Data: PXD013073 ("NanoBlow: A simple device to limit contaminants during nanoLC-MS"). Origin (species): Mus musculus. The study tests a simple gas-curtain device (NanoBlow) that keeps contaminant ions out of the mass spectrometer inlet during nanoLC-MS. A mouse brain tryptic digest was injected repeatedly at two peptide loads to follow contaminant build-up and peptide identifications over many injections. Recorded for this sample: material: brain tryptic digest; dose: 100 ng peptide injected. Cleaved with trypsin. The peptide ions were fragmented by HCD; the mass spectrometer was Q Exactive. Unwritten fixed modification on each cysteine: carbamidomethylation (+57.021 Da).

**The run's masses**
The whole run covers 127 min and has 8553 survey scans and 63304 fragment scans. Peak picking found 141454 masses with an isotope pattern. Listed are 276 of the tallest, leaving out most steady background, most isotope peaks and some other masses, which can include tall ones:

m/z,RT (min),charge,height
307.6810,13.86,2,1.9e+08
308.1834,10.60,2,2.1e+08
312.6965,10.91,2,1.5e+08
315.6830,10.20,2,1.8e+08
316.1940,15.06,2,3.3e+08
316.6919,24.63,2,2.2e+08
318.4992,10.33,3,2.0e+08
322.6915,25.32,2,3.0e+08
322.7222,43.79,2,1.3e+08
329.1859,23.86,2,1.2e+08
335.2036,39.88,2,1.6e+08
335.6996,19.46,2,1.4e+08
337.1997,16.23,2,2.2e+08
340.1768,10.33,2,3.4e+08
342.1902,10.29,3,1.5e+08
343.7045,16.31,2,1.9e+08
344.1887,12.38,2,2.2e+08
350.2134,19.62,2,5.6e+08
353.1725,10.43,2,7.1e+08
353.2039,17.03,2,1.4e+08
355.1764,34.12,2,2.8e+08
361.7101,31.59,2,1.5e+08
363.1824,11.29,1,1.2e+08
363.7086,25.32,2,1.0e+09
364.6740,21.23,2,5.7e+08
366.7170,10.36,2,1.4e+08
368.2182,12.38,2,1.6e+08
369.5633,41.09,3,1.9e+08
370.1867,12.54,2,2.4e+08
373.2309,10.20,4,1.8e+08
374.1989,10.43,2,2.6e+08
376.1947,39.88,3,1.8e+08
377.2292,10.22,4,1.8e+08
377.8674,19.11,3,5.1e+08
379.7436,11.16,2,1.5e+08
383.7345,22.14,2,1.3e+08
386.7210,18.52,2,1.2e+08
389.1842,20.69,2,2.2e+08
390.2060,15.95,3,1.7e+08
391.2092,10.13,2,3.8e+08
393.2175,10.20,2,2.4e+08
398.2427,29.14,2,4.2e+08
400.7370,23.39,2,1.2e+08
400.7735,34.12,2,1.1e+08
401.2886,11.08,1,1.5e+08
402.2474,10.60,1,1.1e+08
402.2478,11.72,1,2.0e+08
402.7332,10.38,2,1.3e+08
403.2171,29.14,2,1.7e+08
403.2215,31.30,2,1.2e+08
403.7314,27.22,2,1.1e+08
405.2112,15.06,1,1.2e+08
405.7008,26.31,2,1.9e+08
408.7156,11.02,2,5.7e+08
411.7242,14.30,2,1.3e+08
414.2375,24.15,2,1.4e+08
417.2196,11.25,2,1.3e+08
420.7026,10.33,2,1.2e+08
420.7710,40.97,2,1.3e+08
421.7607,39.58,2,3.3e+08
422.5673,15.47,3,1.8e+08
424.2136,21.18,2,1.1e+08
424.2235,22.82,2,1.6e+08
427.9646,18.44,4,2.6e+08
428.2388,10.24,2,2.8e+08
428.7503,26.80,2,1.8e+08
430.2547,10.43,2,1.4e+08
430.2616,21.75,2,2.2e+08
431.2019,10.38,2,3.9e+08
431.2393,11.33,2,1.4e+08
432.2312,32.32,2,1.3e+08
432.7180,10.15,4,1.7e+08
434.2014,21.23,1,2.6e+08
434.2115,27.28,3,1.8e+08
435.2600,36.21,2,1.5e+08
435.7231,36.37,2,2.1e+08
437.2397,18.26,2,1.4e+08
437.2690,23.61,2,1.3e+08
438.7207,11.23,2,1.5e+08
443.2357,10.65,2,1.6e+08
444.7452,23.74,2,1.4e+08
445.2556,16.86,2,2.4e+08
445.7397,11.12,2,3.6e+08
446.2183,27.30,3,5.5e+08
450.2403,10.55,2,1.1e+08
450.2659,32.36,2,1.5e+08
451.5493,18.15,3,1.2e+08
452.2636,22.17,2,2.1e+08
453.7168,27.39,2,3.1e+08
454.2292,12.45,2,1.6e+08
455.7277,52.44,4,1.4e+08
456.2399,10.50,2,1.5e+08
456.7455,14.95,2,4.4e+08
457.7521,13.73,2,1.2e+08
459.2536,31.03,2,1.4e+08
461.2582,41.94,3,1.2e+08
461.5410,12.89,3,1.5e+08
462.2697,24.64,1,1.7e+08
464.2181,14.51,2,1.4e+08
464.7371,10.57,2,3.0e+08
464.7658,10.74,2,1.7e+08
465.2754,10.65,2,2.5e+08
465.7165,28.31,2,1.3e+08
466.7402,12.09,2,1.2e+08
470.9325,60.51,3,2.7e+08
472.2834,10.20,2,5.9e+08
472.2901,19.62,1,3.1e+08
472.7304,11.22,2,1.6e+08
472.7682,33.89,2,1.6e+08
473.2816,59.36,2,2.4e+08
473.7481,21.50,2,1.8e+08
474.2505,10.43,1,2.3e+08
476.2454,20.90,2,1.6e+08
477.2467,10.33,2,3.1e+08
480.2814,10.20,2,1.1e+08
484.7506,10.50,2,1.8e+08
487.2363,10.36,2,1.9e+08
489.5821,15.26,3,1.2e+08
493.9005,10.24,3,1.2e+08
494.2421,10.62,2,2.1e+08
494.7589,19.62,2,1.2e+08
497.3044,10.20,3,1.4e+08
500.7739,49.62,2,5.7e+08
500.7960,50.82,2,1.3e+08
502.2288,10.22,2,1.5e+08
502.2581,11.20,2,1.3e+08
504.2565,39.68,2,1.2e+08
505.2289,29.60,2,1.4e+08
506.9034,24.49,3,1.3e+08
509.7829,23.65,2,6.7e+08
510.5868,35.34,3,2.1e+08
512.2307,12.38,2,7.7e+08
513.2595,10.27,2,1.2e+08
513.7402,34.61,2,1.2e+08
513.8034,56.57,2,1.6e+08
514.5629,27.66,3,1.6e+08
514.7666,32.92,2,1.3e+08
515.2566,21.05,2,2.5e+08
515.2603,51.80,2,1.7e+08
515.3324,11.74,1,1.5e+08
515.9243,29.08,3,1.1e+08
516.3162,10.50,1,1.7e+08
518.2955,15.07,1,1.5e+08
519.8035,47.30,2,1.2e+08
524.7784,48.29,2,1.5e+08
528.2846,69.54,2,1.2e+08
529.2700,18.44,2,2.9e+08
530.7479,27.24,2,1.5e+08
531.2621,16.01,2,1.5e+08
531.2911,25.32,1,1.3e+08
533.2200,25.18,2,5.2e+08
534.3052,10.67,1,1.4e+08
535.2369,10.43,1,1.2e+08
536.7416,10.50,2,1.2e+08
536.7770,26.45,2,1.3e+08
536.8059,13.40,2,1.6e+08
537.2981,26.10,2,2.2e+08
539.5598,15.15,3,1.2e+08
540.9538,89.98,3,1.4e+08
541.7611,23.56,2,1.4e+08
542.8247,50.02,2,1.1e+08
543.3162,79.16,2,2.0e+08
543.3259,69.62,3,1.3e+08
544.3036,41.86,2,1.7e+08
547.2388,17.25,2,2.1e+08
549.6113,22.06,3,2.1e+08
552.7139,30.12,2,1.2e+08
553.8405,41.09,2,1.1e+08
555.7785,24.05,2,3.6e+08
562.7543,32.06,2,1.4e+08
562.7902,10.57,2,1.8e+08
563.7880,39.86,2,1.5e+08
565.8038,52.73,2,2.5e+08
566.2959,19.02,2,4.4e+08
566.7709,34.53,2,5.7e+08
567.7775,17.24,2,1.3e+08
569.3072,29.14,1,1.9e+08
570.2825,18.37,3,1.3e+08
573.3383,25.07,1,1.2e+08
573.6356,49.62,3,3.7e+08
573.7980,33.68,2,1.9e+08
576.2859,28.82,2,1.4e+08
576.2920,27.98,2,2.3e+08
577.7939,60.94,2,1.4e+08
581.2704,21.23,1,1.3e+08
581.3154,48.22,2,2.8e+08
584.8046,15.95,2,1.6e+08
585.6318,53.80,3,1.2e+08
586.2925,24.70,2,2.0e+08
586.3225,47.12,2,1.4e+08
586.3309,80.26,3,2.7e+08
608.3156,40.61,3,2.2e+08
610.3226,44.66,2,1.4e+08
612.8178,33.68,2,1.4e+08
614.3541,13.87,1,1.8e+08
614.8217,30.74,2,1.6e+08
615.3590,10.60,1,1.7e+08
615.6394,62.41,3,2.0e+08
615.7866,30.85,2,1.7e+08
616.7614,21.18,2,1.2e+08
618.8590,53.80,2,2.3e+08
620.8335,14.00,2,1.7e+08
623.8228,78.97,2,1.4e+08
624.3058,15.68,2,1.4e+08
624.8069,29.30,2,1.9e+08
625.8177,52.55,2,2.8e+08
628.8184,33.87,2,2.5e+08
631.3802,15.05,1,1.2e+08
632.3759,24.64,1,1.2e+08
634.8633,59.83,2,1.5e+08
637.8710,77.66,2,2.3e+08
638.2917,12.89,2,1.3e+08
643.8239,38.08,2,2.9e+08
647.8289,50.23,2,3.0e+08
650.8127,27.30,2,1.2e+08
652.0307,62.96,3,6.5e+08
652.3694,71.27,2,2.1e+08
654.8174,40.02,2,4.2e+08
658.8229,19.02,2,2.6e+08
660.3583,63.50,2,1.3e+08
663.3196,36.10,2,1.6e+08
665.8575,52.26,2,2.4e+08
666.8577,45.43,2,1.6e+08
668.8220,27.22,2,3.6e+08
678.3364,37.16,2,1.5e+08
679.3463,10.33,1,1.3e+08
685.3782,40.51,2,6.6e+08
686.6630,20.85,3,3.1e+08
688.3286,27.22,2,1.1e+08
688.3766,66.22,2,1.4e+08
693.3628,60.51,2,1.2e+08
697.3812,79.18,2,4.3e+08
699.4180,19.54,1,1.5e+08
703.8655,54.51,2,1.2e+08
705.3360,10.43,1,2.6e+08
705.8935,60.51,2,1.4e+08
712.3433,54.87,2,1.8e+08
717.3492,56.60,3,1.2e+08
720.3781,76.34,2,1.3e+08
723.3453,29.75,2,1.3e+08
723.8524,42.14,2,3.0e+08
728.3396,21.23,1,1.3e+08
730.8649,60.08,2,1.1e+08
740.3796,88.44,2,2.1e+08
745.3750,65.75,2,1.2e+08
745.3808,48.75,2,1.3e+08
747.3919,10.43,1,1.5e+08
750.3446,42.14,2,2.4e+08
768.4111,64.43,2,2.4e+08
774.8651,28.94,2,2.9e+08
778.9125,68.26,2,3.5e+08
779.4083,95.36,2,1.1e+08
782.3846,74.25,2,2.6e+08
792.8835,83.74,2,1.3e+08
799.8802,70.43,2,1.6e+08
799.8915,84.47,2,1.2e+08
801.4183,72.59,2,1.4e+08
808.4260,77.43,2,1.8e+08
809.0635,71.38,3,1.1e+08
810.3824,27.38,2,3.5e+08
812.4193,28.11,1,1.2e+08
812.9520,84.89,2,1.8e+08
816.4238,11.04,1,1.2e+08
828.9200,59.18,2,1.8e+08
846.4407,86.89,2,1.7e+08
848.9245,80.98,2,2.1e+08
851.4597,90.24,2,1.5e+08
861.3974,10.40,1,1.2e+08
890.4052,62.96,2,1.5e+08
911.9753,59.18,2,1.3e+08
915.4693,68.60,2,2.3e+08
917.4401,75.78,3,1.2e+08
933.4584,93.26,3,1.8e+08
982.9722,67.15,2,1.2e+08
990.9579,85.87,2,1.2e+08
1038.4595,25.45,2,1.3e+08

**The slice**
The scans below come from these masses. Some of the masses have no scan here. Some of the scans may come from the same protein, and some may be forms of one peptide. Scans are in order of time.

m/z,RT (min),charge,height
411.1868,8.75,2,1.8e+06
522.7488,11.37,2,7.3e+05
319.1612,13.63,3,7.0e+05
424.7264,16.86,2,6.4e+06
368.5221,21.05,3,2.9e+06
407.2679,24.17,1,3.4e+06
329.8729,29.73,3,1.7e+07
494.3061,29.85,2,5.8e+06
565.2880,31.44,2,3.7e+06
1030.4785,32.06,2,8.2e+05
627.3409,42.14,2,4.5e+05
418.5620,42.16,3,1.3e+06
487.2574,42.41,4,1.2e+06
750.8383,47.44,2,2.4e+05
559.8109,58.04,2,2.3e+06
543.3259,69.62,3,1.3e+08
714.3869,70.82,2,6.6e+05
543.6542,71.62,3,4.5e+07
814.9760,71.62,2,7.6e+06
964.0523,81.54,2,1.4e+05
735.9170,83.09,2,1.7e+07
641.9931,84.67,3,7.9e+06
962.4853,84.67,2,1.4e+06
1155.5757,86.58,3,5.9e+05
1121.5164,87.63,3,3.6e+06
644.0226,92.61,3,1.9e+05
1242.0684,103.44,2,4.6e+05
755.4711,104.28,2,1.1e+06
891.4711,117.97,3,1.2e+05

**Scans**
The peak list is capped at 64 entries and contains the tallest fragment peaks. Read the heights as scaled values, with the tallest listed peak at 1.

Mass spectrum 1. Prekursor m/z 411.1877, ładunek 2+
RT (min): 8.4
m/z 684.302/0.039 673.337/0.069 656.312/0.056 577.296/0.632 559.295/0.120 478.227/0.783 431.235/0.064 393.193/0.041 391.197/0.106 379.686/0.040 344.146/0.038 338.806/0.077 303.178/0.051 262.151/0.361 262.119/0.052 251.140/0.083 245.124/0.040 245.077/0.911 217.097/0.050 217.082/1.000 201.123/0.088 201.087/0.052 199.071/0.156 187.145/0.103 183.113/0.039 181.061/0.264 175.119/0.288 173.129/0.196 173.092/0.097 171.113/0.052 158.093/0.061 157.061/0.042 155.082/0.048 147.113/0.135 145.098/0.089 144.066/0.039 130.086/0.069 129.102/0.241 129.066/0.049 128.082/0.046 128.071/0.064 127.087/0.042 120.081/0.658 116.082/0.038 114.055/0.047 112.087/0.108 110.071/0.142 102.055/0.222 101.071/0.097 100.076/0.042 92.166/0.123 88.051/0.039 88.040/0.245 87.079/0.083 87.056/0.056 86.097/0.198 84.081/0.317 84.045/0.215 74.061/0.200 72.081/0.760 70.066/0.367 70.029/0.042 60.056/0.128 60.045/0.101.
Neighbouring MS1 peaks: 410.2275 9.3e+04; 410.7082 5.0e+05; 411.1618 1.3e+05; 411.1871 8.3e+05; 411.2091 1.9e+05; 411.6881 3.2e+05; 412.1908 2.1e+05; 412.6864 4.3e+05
Peptide: DEVSESR
How sure: secure, 98%
Not ruled out: none
Source protein: Neurofilament light polypeptide (Nefl, P08551)
Ion assignments:
- 60.045: S immonium
- 72.081: V immonium
- 84.045: E-H2O immonium
- 88.040: a1
- 102.055: E immonium
- 112.087: R-NH3 immonium
- 158.093: y1-NH3
- 175.119: y1
- 217.082: a2
- 245.077: b2
- 245.124: y2-NH3
- 262.151: y2
- 344.146: b3
- 391.197: y3
- 478.227: y4
- 577.296: y5

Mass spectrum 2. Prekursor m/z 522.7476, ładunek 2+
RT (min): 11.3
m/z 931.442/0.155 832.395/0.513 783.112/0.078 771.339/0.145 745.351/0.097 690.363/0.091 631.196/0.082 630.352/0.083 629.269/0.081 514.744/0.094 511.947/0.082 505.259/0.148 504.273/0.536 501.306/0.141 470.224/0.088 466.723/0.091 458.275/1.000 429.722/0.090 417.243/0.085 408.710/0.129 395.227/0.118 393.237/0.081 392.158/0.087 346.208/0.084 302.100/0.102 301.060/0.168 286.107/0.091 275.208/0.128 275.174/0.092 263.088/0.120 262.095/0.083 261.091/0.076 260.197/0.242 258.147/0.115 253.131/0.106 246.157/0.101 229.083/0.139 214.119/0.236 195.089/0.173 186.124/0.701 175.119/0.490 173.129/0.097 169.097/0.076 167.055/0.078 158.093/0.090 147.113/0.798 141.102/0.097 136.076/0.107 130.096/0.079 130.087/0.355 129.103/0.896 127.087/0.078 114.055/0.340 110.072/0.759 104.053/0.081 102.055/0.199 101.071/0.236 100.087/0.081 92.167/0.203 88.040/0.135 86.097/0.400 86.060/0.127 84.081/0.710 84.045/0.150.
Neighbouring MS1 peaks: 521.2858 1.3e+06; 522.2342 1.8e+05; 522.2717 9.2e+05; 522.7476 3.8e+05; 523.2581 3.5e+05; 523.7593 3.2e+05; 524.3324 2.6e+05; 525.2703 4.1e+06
Peptide: [Acetyl]-ADGEEPEKK
How sure: secure, 99%
Not ruled out: none
Source protein: NEDD8-activating enzyme E1 catalytic subunit (Uba3, Q8C878)
Ion assignments:
- 84.045: E-H2O immonium
- 84.081: K-NH3 immonium
- 86.060: a1
- 88.040: D immonium
- 102.055: E immonium
- 114.055: b1
- 129.103: y1-H2O
- 130.087: y1-NH3
- 147.113: y1
- 229.083: b2
- 275.208: y2
- 286.107: b3
- 408.710: y7++
- 501.306: y4
- 630.352: y5
- 931.442: y8

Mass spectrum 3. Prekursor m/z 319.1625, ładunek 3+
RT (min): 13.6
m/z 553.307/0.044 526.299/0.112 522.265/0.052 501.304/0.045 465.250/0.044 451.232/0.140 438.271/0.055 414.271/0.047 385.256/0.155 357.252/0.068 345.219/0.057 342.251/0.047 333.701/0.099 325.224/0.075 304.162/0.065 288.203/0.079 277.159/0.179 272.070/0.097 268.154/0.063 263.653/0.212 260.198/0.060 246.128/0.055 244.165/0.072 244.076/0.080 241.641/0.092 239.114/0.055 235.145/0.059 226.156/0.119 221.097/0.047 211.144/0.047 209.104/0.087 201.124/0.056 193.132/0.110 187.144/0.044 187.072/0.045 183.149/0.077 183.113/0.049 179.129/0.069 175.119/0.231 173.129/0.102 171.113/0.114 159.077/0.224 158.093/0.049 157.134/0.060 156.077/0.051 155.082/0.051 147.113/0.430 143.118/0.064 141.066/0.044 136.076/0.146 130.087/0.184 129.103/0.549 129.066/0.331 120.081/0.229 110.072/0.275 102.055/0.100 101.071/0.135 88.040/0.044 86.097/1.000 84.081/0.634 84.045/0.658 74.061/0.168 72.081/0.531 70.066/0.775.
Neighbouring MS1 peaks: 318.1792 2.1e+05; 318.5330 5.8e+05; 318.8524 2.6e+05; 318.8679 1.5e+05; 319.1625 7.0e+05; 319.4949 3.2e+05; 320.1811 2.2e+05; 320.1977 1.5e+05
Peptide: ECLAHTPK
How sure: secure, 99%
Not ruled out: none
Source protein: Glutathione S-transferase omega-1 (Gsto1, O09131)
Ion assignments:
- 70.066: P immonium
- 74.061: y1++
- 84.045: E-H2O immonium
- 84.081: K-NH3 immonium
- 86.097: L/I immonium
- 102.055: a1
- 110.072: H immonium
- 129.103: y1-H2O
- 130.087: y1-NH3
- 147.113: y1
- 241.641: y4++
- 244.165: y2
- 268.154: y5-H2O++
- 272.070: b2-H2O
- 277.159: y5++
- 333.701: y6++
- 345.219: y3
- 465.250: y4-NH3
- 553.307: y5
Further peaks fit a co-eluting peptide: KPVQSGPLK/3 at m/z 318.53, with b2 226.156, y2 260.198, b3 325.224, y3 357.252, y4 414.271, y5 501.304

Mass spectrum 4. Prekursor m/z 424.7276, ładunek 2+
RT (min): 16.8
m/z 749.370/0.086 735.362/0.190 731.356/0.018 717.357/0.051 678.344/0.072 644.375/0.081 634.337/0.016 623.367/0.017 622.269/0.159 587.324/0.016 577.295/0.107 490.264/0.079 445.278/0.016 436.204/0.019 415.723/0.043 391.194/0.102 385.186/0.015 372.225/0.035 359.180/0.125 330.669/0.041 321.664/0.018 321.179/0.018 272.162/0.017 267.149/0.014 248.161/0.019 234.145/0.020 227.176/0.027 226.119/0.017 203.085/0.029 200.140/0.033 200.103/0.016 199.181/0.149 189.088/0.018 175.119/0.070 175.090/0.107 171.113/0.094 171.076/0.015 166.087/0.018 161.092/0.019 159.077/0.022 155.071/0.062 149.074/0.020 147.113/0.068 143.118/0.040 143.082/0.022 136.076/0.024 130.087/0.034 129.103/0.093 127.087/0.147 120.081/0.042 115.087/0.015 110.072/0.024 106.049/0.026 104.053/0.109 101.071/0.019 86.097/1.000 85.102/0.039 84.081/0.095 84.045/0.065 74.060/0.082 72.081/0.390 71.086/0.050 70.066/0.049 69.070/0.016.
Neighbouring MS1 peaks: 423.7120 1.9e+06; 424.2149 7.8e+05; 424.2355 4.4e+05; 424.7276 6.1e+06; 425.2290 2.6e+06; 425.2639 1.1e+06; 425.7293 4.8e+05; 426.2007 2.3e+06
Peptide: LGTSVSER
How sure: secure, 99%
Not ruled out: none
Source protein: Neurabin-2 (Ppp1r9b, Q6R891)
Ion assignments:
- 72.081: V immonium
- 74.060: T immonium
- 84.045: E-H2O immonium
- 86.097: L/I immonium
- 143.118: a2
- 159.077: int. GT
- 161.092: int. TS-CO
- 171.076: int. TS-H2O
- 171.113: b2
- 175.119: y1
- 189.088: int. TS
- 272.162: b3
- 330.669: y6-H2O++
- 359.180: y7-H2O++
- 391.194: y3
- 415.723: precursor-H2O++
- 490.264: y4
- 577.295: y5
- 678.344: y6
- 717.357: y7-H2O
- 735.362: y7

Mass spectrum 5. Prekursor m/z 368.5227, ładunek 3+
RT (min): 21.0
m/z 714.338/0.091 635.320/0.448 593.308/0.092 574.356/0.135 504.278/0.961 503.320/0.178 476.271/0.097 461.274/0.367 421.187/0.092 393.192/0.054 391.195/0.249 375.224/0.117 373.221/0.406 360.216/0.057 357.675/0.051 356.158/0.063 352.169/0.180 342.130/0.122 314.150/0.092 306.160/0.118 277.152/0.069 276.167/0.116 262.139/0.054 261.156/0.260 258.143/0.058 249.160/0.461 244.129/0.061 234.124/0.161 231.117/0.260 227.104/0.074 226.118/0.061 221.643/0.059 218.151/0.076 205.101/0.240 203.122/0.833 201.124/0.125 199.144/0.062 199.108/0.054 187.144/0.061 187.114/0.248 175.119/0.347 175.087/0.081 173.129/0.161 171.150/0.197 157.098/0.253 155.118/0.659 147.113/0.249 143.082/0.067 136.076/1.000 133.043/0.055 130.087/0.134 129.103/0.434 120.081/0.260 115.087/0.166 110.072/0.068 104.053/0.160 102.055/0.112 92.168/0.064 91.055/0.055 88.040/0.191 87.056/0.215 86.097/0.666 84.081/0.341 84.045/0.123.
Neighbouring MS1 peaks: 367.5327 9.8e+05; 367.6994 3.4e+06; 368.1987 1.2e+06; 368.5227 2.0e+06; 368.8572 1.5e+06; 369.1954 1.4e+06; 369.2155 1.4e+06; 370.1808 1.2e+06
Peptide: NFKPEDPTR
How sure: probable, 90%
Not ruled out: none
Source protein: Dynamin-3 (Dnm3, Q8BZ98)
Ion assignments:
- 84.045: E-H2O immonium
- 84.081: K-NH3 immonium
- 87.056: a1
- 88.040: D immonium
- 102.055: E immonium
- 120.081: F immonium
- 175.119: y1
- 187.114: y3++
- 234.124: a2
- 276.167: y2
- 357.675: y6++
- 373.221: y3
- 714.338: y6

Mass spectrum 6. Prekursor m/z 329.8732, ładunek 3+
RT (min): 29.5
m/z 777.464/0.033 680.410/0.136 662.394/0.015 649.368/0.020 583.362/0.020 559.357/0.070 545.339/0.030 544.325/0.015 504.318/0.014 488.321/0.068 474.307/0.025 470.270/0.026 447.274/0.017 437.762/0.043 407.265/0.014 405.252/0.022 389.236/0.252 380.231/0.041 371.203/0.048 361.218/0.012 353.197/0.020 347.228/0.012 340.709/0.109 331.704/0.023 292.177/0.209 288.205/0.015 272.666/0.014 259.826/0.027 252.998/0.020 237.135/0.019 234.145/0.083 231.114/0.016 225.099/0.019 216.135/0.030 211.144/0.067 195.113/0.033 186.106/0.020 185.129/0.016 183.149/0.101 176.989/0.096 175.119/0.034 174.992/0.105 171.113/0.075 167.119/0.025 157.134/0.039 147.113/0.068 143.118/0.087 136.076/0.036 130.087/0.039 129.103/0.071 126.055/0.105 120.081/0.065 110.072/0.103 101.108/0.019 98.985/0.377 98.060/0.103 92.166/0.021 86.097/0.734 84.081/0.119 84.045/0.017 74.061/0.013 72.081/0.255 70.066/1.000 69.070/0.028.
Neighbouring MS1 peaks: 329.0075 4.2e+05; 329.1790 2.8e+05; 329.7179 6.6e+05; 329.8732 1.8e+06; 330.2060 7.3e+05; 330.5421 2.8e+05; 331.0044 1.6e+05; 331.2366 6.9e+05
Peptide: IPPPLVHSK
How sure: secure, 99%
Not ruled out: none
Source protein: Creatine kinase U-type, mitochondrial (Ckmt1, P30275)
Ion assignments:
- 70.066: P immonium
- 72.081: V immonium
- 74.061: y1++
- 84.081: K-NH3 immonium
- 86.097: L/I immonium
- 101.108: K immonium
- 110.072: H immonium
- 129.103: y1-H2O
- 130.087: y1-NH3
- 147.113: y1
- 167.119: int. PP-CO
- 183.149: a2
- 186.106: y3++
- 195.113: int. PP
- 211.144: b2
- 216.135: y2-H2O
- 225.099: int. HS
- 234.145: y2
- 237.135: int. VH
- 259.826: y7+++
- 292.177: y8+++
- 331.704: y6-H2O++
- 340.709: y6++
- 353.197: y3-H2O
- 371.203: y3
- 380.231: y7-H2O++
- 389.236: y7++
- 405.252: b4
- 407.265: int. PPLV
- 437.762: y8++
- 447.274: int. PLVH
- 470.270: y4
- 504.318: int. PPPLV
- 544.325: int. PPLVH
- 583.362: y5
- 662.394: y6-H2O
- 680.410: y6
- 777.464: y7

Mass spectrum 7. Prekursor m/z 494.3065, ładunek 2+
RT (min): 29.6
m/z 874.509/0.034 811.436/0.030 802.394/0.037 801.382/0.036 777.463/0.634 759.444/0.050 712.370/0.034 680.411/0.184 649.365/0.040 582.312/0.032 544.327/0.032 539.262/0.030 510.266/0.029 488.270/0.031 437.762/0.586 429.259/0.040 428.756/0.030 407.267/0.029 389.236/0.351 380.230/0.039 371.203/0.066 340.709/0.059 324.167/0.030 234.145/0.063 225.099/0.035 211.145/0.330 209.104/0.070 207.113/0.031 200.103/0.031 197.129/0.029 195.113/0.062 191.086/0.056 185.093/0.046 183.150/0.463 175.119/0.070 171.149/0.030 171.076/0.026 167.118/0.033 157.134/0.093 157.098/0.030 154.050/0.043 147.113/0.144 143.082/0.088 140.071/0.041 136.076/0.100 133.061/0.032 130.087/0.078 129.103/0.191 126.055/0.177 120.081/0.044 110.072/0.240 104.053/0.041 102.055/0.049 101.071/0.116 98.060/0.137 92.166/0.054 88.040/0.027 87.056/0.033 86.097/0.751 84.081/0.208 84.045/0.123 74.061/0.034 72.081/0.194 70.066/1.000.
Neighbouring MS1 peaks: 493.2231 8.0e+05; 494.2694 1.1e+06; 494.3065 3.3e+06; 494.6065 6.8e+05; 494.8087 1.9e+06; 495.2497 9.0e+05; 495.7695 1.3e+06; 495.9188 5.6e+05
Same neutral mass as scan 6, at another charge and at about the same time. The peaks in common include that scan's y1, y2, y3, y6, y6++, y7, y7++ and y8++.
Peptide: IPPPLVHSK
How sure: secure, 99%
Not ruled out: none
Source protein: Creatine kinase U-type, mitochondrial (Ckmt1, P30275)
Ion assignments:
- 70.066: P immonium
- 72.081: V immonium
- 84.081: K-NH3 immonium
- 86.097: L/I immonium
- 110.072: H immonium
- 129.103: y1-H2O
- 130.087: y1-NH3
- 147.113: y1
- 167.118: int. PP-CO
- 183.150: a2
- 195.113: int. PP
- 211.145: b2
- 225.099: int. HS
- 234.145: y2
- 324.167: int. VHS
- 340.709: y6++
- 371.203: y3
- 380.230: y7-H2O++
- 389.236: y7++
- 407.267: int. PPLV
- 428.756: y8-H2O++
- 437.762: y8++
- 544.327: int. PPLVH
- 680.411: y6
- 777.463: y7
- 874.509: y8

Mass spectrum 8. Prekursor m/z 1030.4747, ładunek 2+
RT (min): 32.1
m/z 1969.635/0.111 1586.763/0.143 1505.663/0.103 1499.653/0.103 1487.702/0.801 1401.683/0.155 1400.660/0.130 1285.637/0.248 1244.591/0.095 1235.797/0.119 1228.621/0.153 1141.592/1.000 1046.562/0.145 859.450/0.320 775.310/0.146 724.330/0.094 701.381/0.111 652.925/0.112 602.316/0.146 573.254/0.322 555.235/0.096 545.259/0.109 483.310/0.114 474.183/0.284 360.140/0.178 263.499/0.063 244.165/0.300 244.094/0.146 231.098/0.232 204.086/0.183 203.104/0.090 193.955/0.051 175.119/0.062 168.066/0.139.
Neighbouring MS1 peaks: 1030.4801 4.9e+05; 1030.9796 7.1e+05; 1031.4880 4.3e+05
Peptide: TEENVSDGSPNAGTVEQTPK
How sure: secure, 99%
Not ruled out: none
Source protein: Cyclin-dependent kinase inhibitor 1B (Cdkn1b, P46414)
Ion assignments:
- 203.104: a2
- 231.098: b2
- 244.094: int. EN
- 244.165: y2
- 360.140: b3
- 474.183: b4
- 545.259: a5
- 555.235: b5-H2O
- 573.254: b5
- 602.316: y5
- 701.381: y6
- 775.310: b7
- 859.450: y8
- 1141.592: y11
- 1228.621: y12
- 1285.637: y13
- 1400.660: y14
- 1487.702: y15
- 1586.763: y16

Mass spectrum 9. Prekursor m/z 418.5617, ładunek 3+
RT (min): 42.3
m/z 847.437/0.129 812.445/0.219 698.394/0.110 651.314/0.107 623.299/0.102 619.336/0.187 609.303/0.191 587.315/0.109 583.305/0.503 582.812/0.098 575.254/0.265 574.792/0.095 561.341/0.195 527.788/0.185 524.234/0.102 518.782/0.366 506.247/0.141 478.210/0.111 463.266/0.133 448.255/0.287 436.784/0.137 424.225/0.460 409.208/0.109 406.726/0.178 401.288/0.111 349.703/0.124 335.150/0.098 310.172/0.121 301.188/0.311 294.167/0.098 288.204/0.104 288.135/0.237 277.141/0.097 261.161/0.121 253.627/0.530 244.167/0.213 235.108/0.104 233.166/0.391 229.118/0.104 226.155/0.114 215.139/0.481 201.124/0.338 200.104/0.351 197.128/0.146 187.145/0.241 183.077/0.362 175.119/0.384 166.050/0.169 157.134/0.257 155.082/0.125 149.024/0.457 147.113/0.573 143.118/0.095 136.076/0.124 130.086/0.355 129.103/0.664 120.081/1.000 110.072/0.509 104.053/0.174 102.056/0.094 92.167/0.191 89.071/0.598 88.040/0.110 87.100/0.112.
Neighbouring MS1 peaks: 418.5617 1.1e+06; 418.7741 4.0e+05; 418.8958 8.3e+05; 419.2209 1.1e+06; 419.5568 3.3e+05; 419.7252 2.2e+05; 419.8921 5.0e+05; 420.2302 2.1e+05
Peptide: AQEINHLFGPK
How sure: secure, 99%
Not ruled out: none
Source protein: Aspartoacylase (Aspa, Q8R3P0)
Ion assignments:
- 102.056: E immonium
- 110.072: H immonium
- 120.081: F immonium
- 129.103: y1-H2O
- 130.086: y1-NH3
- 147.113: y1
- 155.082: int. GP
- 183.077: b2-NH3
- 200.104: b2
- 226.155: y2-H2O
- 233.166: int. LF-CO
- 244.167: y2
- 261.161: int. LF
- 301.188: y3
- 349.703: y6++
- 406.726: y7++
- 424.225: b4-H2O
- 448.255: y4
- 463.266: y8++
- 518.782: y9-H2O++
- 527.788: y9++
- 561.341: y5
- 582.812: y10-H2O++
- 583.305: y10-NH3++
- 698.394: y6
- 812.445: y7
Further peaks fit a co-eluting peptide: HRPDLIDFDK/3 at m/z 419.22, with b2 294.167, y3 409.208, b4 506.247, y4 524.234, b5 619.336

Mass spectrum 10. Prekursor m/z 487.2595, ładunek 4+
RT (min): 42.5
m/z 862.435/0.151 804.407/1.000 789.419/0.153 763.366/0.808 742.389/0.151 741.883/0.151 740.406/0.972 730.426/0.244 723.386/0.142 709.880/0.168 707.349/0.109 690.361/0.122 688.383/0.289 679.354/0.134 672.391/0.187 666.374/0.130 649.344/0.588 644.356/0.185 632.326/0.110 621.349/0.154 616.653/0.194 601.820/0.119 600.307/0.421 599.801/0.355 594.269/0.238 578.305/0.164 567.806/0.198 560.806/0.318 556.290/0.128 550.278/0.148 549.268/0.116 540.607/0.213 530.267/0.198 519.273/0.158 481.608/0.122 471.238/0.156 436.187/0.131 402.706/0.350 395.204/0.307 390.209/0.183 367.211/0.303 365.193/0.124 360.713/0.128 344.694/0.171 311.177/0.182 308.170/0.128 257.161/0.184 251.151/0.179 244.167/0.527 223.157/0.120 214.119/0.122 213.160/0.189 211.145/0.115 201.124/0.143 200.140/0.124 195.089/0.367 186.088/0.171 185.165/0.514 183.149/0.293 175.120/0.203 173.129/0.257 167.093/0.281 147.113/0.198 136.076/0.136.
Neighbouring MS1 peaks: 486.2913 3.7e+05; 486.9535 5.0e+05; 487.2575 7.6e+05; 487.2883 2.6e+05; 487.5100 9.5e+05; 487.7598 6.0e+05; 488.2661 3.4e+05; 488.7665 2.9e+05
Peptide: VNIHGGAVSLGHPIGM[Oxidation]SGAR
How sure: secure, 99%
Not ruled out: none
Source protein: Acetyl-CoA acetyltransferase, mitochondrial (Acat1, Q8QZT1)
Ion assignments:
- 175.120: y1
- 186.088: int. GGA
- 214.119: b2
- 308.170: int. IHG
- 365.193: int. NIH
- 390.209: y4
- 395.204: int. SLGH
- 402.706: y8++
- 471.238: y9++
- 530.267: y6-CH4SO
- 540.607: y17+++
- 556.290: y11++
- 567.806: y12-CH4SO++
- 578.305: b6
- 594.269: y6
- 599.801: y12++
- 600.307: y12++ iso1
- 621.349: a7
- 632.326: b7-NH3
- 649.344: b7
- 707.349: y7
- 709.880: y16-CH4SO++
- 740.406: y8-CH4SO
- 741.883: y16++
- 742.389: y16++ iso1
- 804.407: y8

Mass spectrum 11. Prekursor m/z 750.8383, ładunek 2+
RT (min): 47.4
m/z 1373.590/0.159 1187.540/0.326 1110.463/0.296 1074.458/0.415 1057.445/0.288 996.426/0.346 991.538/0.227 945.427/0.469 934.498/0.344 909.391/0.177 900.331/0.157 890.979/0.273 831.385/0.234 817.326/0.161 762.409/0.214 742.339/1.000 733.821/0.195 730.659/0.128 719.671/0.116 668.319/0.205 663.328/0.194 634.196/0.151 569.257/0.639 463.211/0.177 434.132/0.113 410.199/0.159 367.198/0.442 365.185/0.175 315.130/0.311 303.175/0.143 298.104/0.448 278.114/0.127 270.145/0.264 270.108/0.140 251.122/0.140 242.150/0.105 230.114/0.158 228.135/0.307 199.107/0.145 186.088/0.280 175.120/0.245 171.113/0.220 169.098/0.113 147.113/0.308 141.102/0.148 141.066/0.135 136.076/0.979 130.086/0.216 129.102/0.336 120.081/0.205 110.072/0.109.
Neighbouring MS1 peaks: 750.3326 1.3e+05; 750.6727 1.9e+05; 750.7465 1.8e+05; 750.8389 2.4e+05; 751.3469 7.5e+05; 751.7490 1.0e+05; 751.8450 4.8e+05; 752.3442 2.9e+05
Peptide: GGLYNSMDSLDSNK
How sure: secure, 99%
Not ruled out: none
Source protein: Disks large-associated protein 2 (Dlgap2, Q8BJ42)
Ion assignments:
- 129.102: y1-H2O
- 130.086: y1-NH3
- 136.076: Y immonium
- 147.113: y1
- 228.135: b3
- 463.211: y4
- 663.328: y6
- 909.391: y8
- 996.426: y9
- 1110.463: y10

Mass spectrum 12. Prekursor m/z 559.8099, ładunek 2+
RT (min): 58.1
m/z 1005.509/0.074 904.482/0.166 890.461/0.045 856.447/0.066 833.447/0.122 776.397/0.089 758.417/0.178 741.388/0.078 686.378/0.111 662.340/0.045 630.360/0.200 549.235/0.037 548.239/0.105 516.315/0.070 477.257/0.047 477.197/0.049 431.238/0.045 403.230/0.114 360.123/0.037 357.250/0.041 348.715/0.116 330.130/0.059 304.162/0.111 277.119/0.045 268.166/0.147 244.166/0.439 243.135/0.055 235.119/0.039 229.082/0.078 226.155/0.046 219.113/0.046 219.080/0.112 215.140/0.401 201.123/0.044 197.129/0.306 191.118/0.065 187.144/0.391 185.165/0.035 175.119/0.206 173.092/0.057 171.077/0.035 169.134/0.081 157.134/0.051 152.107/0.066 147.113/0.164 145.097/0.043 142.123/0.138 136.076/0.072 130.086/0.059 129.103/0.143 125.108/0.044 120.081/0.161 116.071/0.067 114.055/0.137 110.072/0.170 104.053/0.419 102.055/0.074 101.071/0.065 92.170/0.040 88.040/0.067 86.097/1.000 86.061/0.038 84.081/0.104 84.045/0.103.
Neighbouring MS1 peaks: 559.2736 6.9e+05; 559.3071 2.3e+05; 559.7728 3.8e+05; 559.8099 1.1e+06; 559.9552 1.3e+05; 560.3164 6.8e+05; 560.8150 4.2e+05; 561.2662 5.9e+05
Peptide: LTAFEEAIPK
How sure: secure, 99%
Not ruled out: none
Source protein: Aspartyl aminopeptidase (Dnpep, Q9Z2W0)
Ion assignments:
- 84.045: E-H2O immonium
- 84.081: K-NH3 immonium
- 86.097: L/I immonium
- 102.055: E immonium
- 120.081: F immonium
- 129.103: y1-H2O
- 130.086: y1-NH3
- 145.097: int. TA-CO
- 147.113: y1
- 173.092: int. TA
- 187.144: a2
- 191.118: int. AF-CO
- 197.129: b2-H2O
- 215.140: b2
- 219.113: int. AF
- 226.155: y2-H2O
- 244.166: y2
- 268.166: b3-H2O
- 277.119: int. FE
- 330.130: int. EEA
- 357.250: y3
- 477.197: int. AFEE
- 686.378: y6
- 833.447: y7
- 904.482: y8

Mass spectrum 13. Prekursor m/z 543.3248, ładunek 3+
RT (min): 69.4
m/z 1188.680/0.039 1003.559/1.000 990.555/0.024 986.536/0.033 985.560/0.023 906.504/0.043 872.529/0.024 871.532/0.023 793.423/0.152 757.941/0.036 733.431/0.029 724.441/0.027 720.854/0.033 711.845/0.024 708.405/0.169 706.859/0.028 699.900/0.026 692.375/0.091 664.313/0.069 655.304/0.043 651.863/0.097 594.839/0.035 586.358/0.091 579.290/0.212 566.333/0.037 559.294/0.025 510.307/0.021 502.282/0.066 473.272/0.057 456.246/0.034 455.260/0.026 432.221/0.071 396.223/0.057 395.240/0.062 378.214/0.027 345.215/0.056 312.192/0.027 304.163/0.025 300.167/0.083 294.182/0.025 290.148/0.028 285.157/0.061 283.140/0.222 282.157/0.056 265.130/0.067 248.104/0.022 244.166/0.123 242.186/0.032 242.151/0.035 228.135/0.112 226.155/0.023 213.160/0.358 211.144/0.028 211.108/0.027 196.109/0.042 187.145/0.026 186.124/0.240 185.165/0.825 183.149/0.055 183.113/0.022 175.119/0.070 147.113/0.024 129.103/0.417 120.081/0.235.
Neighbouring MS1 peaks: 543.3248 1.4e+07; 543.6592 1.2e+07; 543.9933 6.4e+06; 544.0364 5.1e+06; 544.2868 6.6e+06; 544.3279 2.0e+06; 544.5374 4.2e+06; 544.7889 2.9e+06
Peptide: LVINGKPITIFQER
How sure: secure, 99%
Not ruled out: none
Source protein: Glyceraldehyde-3-phosphate dehydrogenase (Gapdh, P16858)
Ion assignments:
- 120.081: F immonium
- 175.119: y1
- 183.149: int. PI-CO
- 185.165: a2
- 186.124: int. GK
- 211.144: int. PI
- 213.160: b2
- 226.155: int. KP
- 228.135: int. IN
- 285.157: int. ING
- 290.148: y4++
- 294.182: int. PIT-H2O
- 300.167: int. NGK
- 304.163: y2
- 312.192: int. PIT
- 432.221: y3
- 502.282: y8++
- 566.333: y9++
- 579.290: y4
- 594.839: y10++
- 651.863: y11++
- 692.375: y5
- 708.405: y12++
- 757.941: y13++
- 793.423: y6
- 906.504: y7
- 986.536: y8-NH3
- 1003.559: y8
- 1188.680: y10

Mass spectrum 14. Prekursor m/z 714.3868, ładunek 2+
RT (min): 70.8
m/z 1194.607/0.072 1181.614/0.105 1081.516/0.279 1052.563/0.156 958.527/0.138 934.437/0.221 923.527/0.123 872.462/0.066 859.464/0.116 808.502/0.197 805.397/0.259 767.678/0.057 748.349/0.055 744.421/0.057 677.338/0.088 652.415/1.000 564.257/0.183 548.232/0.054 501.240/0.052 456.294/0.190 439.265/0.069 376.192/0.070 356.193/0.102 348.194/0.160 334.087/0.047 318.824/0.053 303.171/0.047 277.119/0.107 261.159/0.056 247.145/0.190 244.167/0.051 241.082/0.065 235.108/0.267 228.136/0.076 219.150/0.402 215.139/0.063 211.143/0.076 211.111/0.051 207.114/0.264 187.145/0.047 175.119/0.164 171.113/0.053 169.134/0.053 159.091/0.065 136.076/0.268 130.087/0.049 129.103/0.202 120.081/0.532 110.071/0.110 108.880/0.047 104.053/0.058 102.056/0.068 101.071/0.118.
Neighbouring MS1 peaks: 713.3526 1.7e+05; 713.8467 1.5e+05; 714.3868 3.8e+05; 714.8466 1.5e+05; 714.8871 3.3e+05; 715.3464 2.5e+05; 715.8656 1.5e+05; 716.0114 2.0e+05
Peptide: VFEEDGVPVPALR
How sure: secure, 99%
Not ruled out: none
Source protein: Beta-adducin (Add2, Q9QYB8)
Ion assignments:
- 102.056: E immonium
- 120.081: F immonium
- 175.119: y1
- 219.150: a2
- 247.145: b2
- 277.119: int. FE
- 348.194: a3
- 376.192: b3
- 439.265: y4-NH3
- 456.294: y4
- 652.415: y6
- 808.502: y8
- 923.527: y9
- 1052.563: y10
- 1181.614: y11

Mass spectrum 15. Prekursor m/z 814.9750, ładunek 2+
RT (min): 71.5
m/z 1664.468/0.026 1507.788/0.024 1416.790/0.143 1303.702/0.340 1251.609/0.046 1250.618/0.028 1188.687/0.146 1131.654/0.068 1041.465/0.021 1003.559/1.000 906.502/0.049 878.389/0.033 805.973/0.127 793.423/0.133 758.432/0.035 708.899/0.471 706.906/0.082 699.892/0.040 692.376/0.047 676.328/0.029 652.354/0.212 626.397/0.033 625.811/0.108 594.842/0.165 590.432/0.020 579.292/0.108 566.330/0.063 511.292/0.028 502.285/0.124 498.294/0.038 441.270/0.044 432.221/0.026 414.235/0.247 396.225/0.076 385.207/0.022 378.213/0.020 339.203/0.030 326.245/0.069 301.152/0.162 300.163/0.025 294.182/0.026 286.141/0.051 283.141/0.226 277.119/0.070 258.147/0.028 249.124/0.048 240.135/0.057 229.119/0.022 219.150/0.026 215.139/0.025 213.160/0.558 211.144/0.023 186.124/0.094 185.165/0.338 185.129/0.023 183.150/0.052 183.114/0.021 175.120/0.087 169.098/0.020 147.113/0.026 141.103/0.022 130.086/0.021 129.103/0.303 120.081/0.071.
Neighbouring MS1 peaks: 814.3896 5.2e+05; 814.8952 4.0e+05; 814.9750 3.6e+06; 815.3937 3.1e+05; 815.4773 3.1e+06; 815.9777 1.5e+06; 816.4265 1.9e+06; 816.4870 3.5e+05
Against scan 13, this peptide measures about 0.98 Da heavier. Shared peaks include that scan's y5, y6, y7, y8, y8++, y9++, y10 and y10++. Shifted by that mass, divided by the ion's charge: scan 13's y11++ to 652.354, y12++ to 708.899, y13++ to 758.432.
Peptide: LVIN[Deamidated]GKPITIFQER
How sure: secure, 99%
Not ruled out: none
Source protein: Glyceraldehyde-3-phosphate dehydrogenase (Gapdh, P16858)
Ion assignments:
- 120.081: F immonium
- 175.120: y1
- 183.150: int. PI-CO
- 185.165: a2
- 186.124: int. GK
- 211.144: int. PI
- 213.160: b2
- 215.139: int. IT
- 229.119: int. IN[Deamidated]
- 286.141: int. IN[Deamidated]G
- 301.152: int. N[Deamidated]GK
- 326.245: b3
- 385.207: int. VIN[Deamidated]G
- 414.235: int. IN[Deamidated]GK
- 432.221: y3
- 441.270: b4
- 498.294: b5
- 502.285: y8++
- 566.330: y9++
- 579.292: y4
- 594.842: y10++
- 652.354: y11++
- 692.376: y5
- 699.892: y12-H2O++
- 708.899: y12++
- 758.432: y13++
- 793.423: y6
- 805.973: precursor-H2O++
- 906.502: y7
- 1003.559: y8
- 1131.654: y9
- 1188.687: y10
- 1303.702: y11
- 1416.790: y12

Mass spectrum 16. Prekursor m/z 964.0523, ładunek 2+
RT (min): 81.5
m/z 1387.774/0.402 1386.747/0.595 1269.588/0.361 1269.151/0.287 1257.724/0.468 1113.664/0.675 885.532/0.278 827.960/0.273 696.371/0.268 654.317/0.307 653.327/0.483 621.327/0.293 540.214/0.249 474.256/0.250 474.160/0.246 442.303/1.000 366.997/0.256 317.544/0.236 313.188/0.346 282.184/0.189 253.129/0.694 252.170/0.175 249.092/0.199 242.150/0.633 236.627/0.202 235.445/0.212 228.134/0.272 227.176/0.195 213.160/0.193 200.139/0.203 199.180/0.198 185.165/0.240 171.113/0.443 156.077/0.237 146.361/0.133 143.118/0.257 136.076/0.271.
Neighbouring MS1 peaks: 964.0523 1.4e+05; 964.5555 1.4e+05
Peptide: VLQSLGSEPIQYAVPVVK
How sure: uncertain, 60%
Not ruled out: none
Source protein: Unconventional myosin-Ic (Myo1c, Q9WTI7), if the peptide is right
Ion assignments:
- 136.076: Y immonium
- 185.165: a2
- 213.160: b2
- 442.303: y4
- 1113.664: y10
- 1386.747: b13

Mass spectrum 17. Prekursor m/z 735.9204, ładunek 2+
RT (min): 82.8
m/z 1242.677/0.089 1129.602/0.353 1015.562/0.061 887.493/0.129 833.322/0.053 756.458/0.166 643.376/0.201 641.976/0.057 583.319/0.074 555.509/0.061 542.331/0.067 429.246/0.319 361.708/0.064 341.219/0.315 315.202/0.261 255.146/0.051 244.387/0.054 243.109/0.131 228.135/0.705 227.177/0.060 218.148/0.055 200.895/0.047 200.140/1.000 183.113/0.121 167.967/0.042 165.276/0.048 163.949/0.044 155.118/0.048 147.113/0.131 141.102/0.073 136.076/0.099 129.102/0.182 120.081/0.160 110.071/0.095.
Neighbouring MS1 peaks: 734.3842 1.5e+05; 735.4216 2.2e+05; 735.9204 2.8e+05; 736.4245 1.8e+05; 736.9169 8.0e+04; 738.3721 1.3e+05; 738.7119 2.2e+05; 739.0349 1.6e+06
Peptide: NLINQMLTINPAK picked at isotope +1
How sure: probable, 90%
Not ruled out: none
Source protein: Calcium/calmodulin-dependent protein kinase type II subunit beta (Camk2b, P28652) (or a close relative)
Ion assignments:
- 129.102: y1-H2O
- 147.113: y1
- 200.140: a2
- 218.148: y2
- 227.177: int. LI
- 228.135: b2
- 243.109: int. NQ
- 315.202: y3
- 341.219: b3
- 429.246: y4
- 542.331: y5
- 583.319: b5
- 643.376: y6
- 756.458: y7
- 887.493: y8
- 1015.562: y9
- 1129.602: y10
- 1242.677: y11

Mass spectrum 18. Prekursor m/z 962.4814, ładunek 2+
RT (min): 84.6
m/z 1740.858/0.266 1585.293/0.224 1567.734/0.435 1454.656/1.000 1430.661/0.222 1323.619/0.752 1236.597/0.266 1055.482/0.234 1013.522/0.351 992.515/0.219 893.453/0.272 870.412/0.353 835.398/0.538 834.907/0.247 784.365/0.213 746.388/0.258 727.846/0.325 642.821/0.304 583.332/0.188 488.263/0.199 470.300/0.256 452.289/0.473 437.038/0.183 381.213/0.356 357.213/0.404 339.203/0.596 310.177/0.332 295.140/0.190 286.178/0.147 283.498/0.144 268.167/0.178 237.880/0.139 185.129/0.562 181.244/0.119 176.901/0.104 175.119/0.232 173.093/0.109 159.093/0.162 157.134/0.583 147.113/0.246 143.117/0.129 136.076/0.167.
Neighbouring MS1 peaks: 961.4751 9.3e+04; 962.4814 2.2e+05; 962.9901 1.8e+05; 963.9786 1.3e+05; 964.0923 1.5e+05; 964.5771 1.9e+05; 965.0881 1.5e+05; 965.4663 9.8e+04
Peptide: AIATLMSDEVFHDIAYK
How sure: secure, 99%
Not ruled out: none
Source protein: Electrogenic sodium bicarbonate cotransporter 1 (Slc4a4, O88343)
Ion assignments:
- 136.076: Y immonium
- 147.113: y1
- 157.134: a2
- 173.093: int. AT
- 185.129: b2
- 268.167: int. IAT-H2O
- 286.178: int. IAT
- 310.177: y2
- 339.203: b4-H2O
- 357.213: b4
- 381.213: y3
- 452.289: b5-H2O
- 470.300: b5
- 583.332: b6-H2O
- 727.846: y12++
- 746.388: y6
- 784.365: y13++
- 834.907: y14++
- 870.412: y15++
- 893.453: y7
- 992.515: y8
- 1236.597: y10
- 1323.619: y11
- 1430.661: b13
- 1454.656: y12
- 1567.734: y13

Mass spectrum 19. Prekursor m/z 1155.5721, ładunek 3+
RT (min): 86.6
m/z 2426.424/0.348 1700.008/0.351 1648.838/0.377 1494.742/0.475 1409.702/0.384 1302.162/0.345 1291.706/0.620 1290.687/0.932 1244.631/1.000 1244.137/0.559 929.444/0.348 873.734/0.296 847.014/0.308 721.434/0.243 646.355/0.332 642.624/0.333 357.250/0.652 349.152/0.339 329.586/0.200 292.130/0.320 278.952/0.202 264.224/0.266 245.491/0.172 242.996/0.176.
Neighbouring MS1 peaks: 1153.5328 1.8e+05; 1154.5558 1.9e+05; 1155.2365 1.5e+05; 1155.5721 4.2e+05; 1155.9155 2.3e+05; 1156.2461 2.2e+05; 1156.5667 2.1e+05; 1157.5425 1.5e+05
Peptide: GQYQGLSQDPNSLSNLDQDLPN[Deamidated]NMIHQVPIK
How sure: outside chance, 35%
Not ruled out: GQYQGLSQDPNSLSNLDQDLPNN[Deamidated]MIHQVPIK, outside chance, 30%; GQYQGLSQDPN[Deamidated]SLSNLDQDLPNNMIHQVPIK, outside chance, 5%; GQYQGLSQDPNSLSN[Deamidated]LDQDLPNNMIHQVPIK, outside chance, 5%
Source protein: UDP-glucose:glycoprotein glucosyltransferase 1 (Uggt1, Q6P5E4), if the peptide is right
Ion assignments under the best match:
- 292.130: int. QY
- 349.152: b3
- 357.250: y3
- 646.355: y11++
- 721.434: y6
- 1244.631: y22++
- 1291.706: y11
- 1302.162: y23++
- 1409.702: y25++
- 1494.742: y27++

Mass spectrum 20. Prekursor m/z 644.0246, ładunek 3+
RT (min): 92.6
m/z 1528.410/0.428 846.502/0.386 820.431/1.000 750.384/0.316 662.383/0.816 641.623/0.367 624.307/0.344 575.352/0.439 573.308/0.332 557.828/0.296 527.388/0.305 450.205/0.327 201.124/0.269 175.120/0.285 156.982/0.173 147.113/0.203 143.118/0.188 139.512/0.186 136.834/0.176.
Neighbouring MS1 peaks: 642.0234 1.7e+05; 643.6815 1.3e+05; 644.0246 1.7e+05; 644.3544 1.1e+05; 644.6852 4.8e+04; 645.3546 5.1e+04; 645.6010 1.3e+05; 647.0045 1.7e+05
Peptide: no peptide assigned

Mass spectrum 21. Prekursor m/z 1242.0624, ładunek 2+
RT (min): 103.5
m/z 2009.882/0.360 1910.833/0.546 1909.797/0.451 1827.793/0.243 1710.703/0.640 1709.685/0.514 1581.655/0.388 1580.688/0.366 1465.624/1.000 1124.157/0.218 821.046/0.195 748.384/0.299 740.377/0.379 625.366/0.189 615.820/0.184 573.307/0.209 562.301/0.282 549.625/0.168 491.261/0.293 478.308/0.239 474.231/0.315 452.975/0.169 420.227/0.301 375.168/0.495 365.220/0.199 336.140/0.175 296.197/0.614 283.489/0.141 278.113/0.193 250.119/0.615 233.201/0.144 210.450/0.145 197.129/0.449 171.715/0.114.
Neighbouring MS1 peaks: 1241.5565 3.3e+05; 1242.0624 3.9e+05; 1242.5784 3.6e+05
Peptide: NYPVVSIEDPFDQ[Deamidated]DDWAAWSK
How sure: uncertain, 40%
Not ruled out: none
Source protein: Gamma-enolase (Eno2, P17183), if the peptide is right
Ion assignments:
- 197.129: int. PV
- 250.119: a2
- 278.113: b2
- 296.197: int. PVV
- 375.168: b3
- 420.227: y3
- 474.231: b4
- 491.261: y4
- 562.301: y5
- 573.307: b5
- 748.384: y6
- 1581.655: y13
- 1710.703: y14
- 1910.833: y16
- 2009.882: y17

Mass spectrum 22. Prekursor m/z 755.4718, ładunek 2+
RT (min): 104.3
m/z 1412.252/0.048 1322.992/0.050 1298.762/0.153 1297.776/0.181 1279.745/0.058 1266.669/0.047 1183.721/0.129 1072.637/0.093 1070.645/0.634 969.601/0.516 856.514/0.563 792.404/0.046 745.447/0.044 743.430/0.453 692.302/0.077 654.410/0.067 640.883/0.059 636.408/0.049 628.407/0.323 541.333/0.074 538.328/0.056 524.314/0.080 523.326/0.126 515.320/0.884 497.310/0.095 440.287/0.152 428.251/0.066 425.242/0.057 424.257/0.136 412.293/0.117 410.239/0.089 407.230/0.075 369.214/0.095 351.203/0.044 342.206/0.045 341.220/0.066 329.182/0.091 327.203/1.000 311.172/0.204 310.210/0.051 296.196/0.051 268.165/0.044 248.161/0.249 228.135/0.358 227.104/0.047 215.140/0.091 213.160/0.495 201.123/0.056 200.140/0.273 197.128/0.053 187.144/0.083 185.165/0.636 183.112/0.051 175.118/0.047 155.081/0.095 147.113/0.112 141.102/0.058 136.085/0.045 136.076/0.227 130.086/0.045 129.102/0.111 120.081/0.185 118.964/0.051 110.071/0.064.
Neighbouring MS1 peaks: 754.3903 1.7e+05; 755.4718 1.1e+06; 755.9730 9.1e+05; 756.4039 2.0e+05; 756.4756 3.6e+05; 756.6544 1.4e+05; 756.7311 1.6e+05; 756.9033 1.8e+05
Peptide: VLNLTLIDLPGITK
How sure: secure, 99%
Not ruled out: none
Source protein: Dynamin-3 (Dnm3, Q8BZ98) (or a close relative)
Ion assignments:
- 129.102: y1-H2O
- 130.086: y1-NH3
- 147.113: y1
- 155.081: int. PG
- 185.165: a2
- 187.144: int. LT-CO
- 197.128: int. LT-H2O
- 200.140: int. LN-CO
- 213.160: b2
- 215.140: int. LT
- 228.135: int. LN
- 248.161: y2
- 268.165: int. LPG
- 311.172: int. NLT-H2O
- 327.203: b3
- 329.182: int. NLT
- 341.220: int. LNL
- 342.206: int. LID
- 369.214: int. PGIT
- 412.293: a4
- 440.287: b4
- 497.310: y5-H2O
- 515.320: y5
- 523.326: b5-H2O
- 524.314: b5-NH3
- 541.333: b5
- 628.407: y6
- 636.408: b6-H2O
- 640.883: y12-NH3++
- 743.430: y7
- 856.514: y8
- 969.601: y9
- 1070.645: y10
- 1183.721: y11
- 1297.776: y12

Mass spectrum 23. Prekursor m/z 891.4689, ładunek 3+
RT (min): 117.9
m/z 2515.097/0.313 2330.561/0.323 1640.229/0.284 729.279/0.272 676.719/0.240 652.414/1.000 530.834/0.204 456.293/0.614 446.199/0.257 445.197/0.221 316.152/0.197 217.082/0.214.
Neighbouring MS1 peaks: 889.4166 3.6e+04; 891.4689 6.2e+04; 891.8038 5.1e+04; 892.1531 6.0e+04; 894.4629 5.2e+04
Peptide: SEVEIPATVTAFVFEEDGVPVPALR
How sure: uncertain, 60%
Not ruled out: none
Source protein: Beta-adducin (Add2, Q9QYB8), if the peptide is right
Ion assignments:
- 217.082: b2
- 316.152: b3
- 445.197: b4
- 456.293: y4
- 652.414: y6

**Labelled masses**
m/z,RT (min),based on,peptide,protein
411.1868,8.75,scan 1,DEVSESR,Nefl
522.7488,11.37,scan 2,[Acetyl]-ADGEEPEKK,Uba3
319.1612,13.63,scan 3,ECLAHTPK,Gsto1
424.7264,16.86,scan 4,LGTSVSER,Ppp1r9b
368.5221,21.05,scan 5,NFKPEDPTR,Dnm3
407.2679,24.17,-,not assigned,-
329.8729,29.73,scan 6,IPPPLVHSK,Ckmt1
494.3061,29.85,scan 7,IPPPLVHSK,Ckmt1
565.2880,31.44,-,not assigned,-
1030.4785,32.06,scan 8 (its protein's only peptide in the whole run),TEENVSDGSPNAGTVEQTPK,Cdkn1b (rests on one peptide)
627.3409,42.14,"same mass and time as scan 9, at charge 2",AQEINHLFGPK,Aspa
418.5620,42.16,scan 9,AQEINHLFGPK,Aspa
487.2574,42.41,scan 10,VNIHGGAVSLGHPIGM[Oxidation]SGAR,Acat1
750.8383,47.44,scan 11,GGLYNSMDSLDSNK,Dlgap2
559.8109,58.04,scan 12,LTAFEEAIPK,Dnpep
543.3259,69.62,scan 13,LVINGKPITIFQER,Gapdh
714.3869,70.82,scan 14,VFEEDGVPVPALR,Add2
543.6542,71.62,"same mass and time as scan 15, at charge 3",LVIN[Deamidated]GKPITIFQER,Gapdh
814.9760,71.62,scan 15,LVIN[Deamidated]GKPITIFQER,Gapdh
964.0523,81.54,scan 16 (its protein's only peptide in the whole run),VLQSLGSEPIQYAVPVVK (uncertain),"Myo1c, if the peptide is right (rests on one peptide)"
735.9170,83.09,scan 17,NLINQMLTINPAK picked at isotope +1,Camk2b (or a close relative)
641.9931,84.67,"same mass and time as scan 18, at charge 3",AIATLMSDEVFHDIAYK,Slc4a4
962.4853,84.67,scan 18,AIATLMSDEVFHDIAYK,Slc4a4
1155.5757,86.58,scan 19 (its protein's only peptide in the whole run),GQYQGLSQDPNSLSNLDQDLPN[Deamidated]NMIHQVPIK (only a guess),"Uggt1, if the peptide is right (rests on one peptide)"
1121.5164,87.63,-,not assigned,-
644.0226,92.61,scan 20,not assigned,-
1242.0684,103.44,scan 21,NYPVVSIEDPFDQ[Deamidated]DDWAAWSK (only a guess),"Eno2, if the peptide is right"
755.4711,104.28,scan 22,VLNLTLIDLPGITK,Dnm3 (or a close relative)
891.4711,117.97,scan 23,SEVEIPATVTAFVFEEDGVPVPALR (uncertain),"Add2, if the peptide is right"

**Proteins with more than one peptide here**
- Scans 5 and 22: 2 peptides of Dynamin-3 (Dnm3, Q8BZ98). These scans cover residues 129-142 and 316-324 of its 863 residues. 1 of the peptides could also come from a close relative.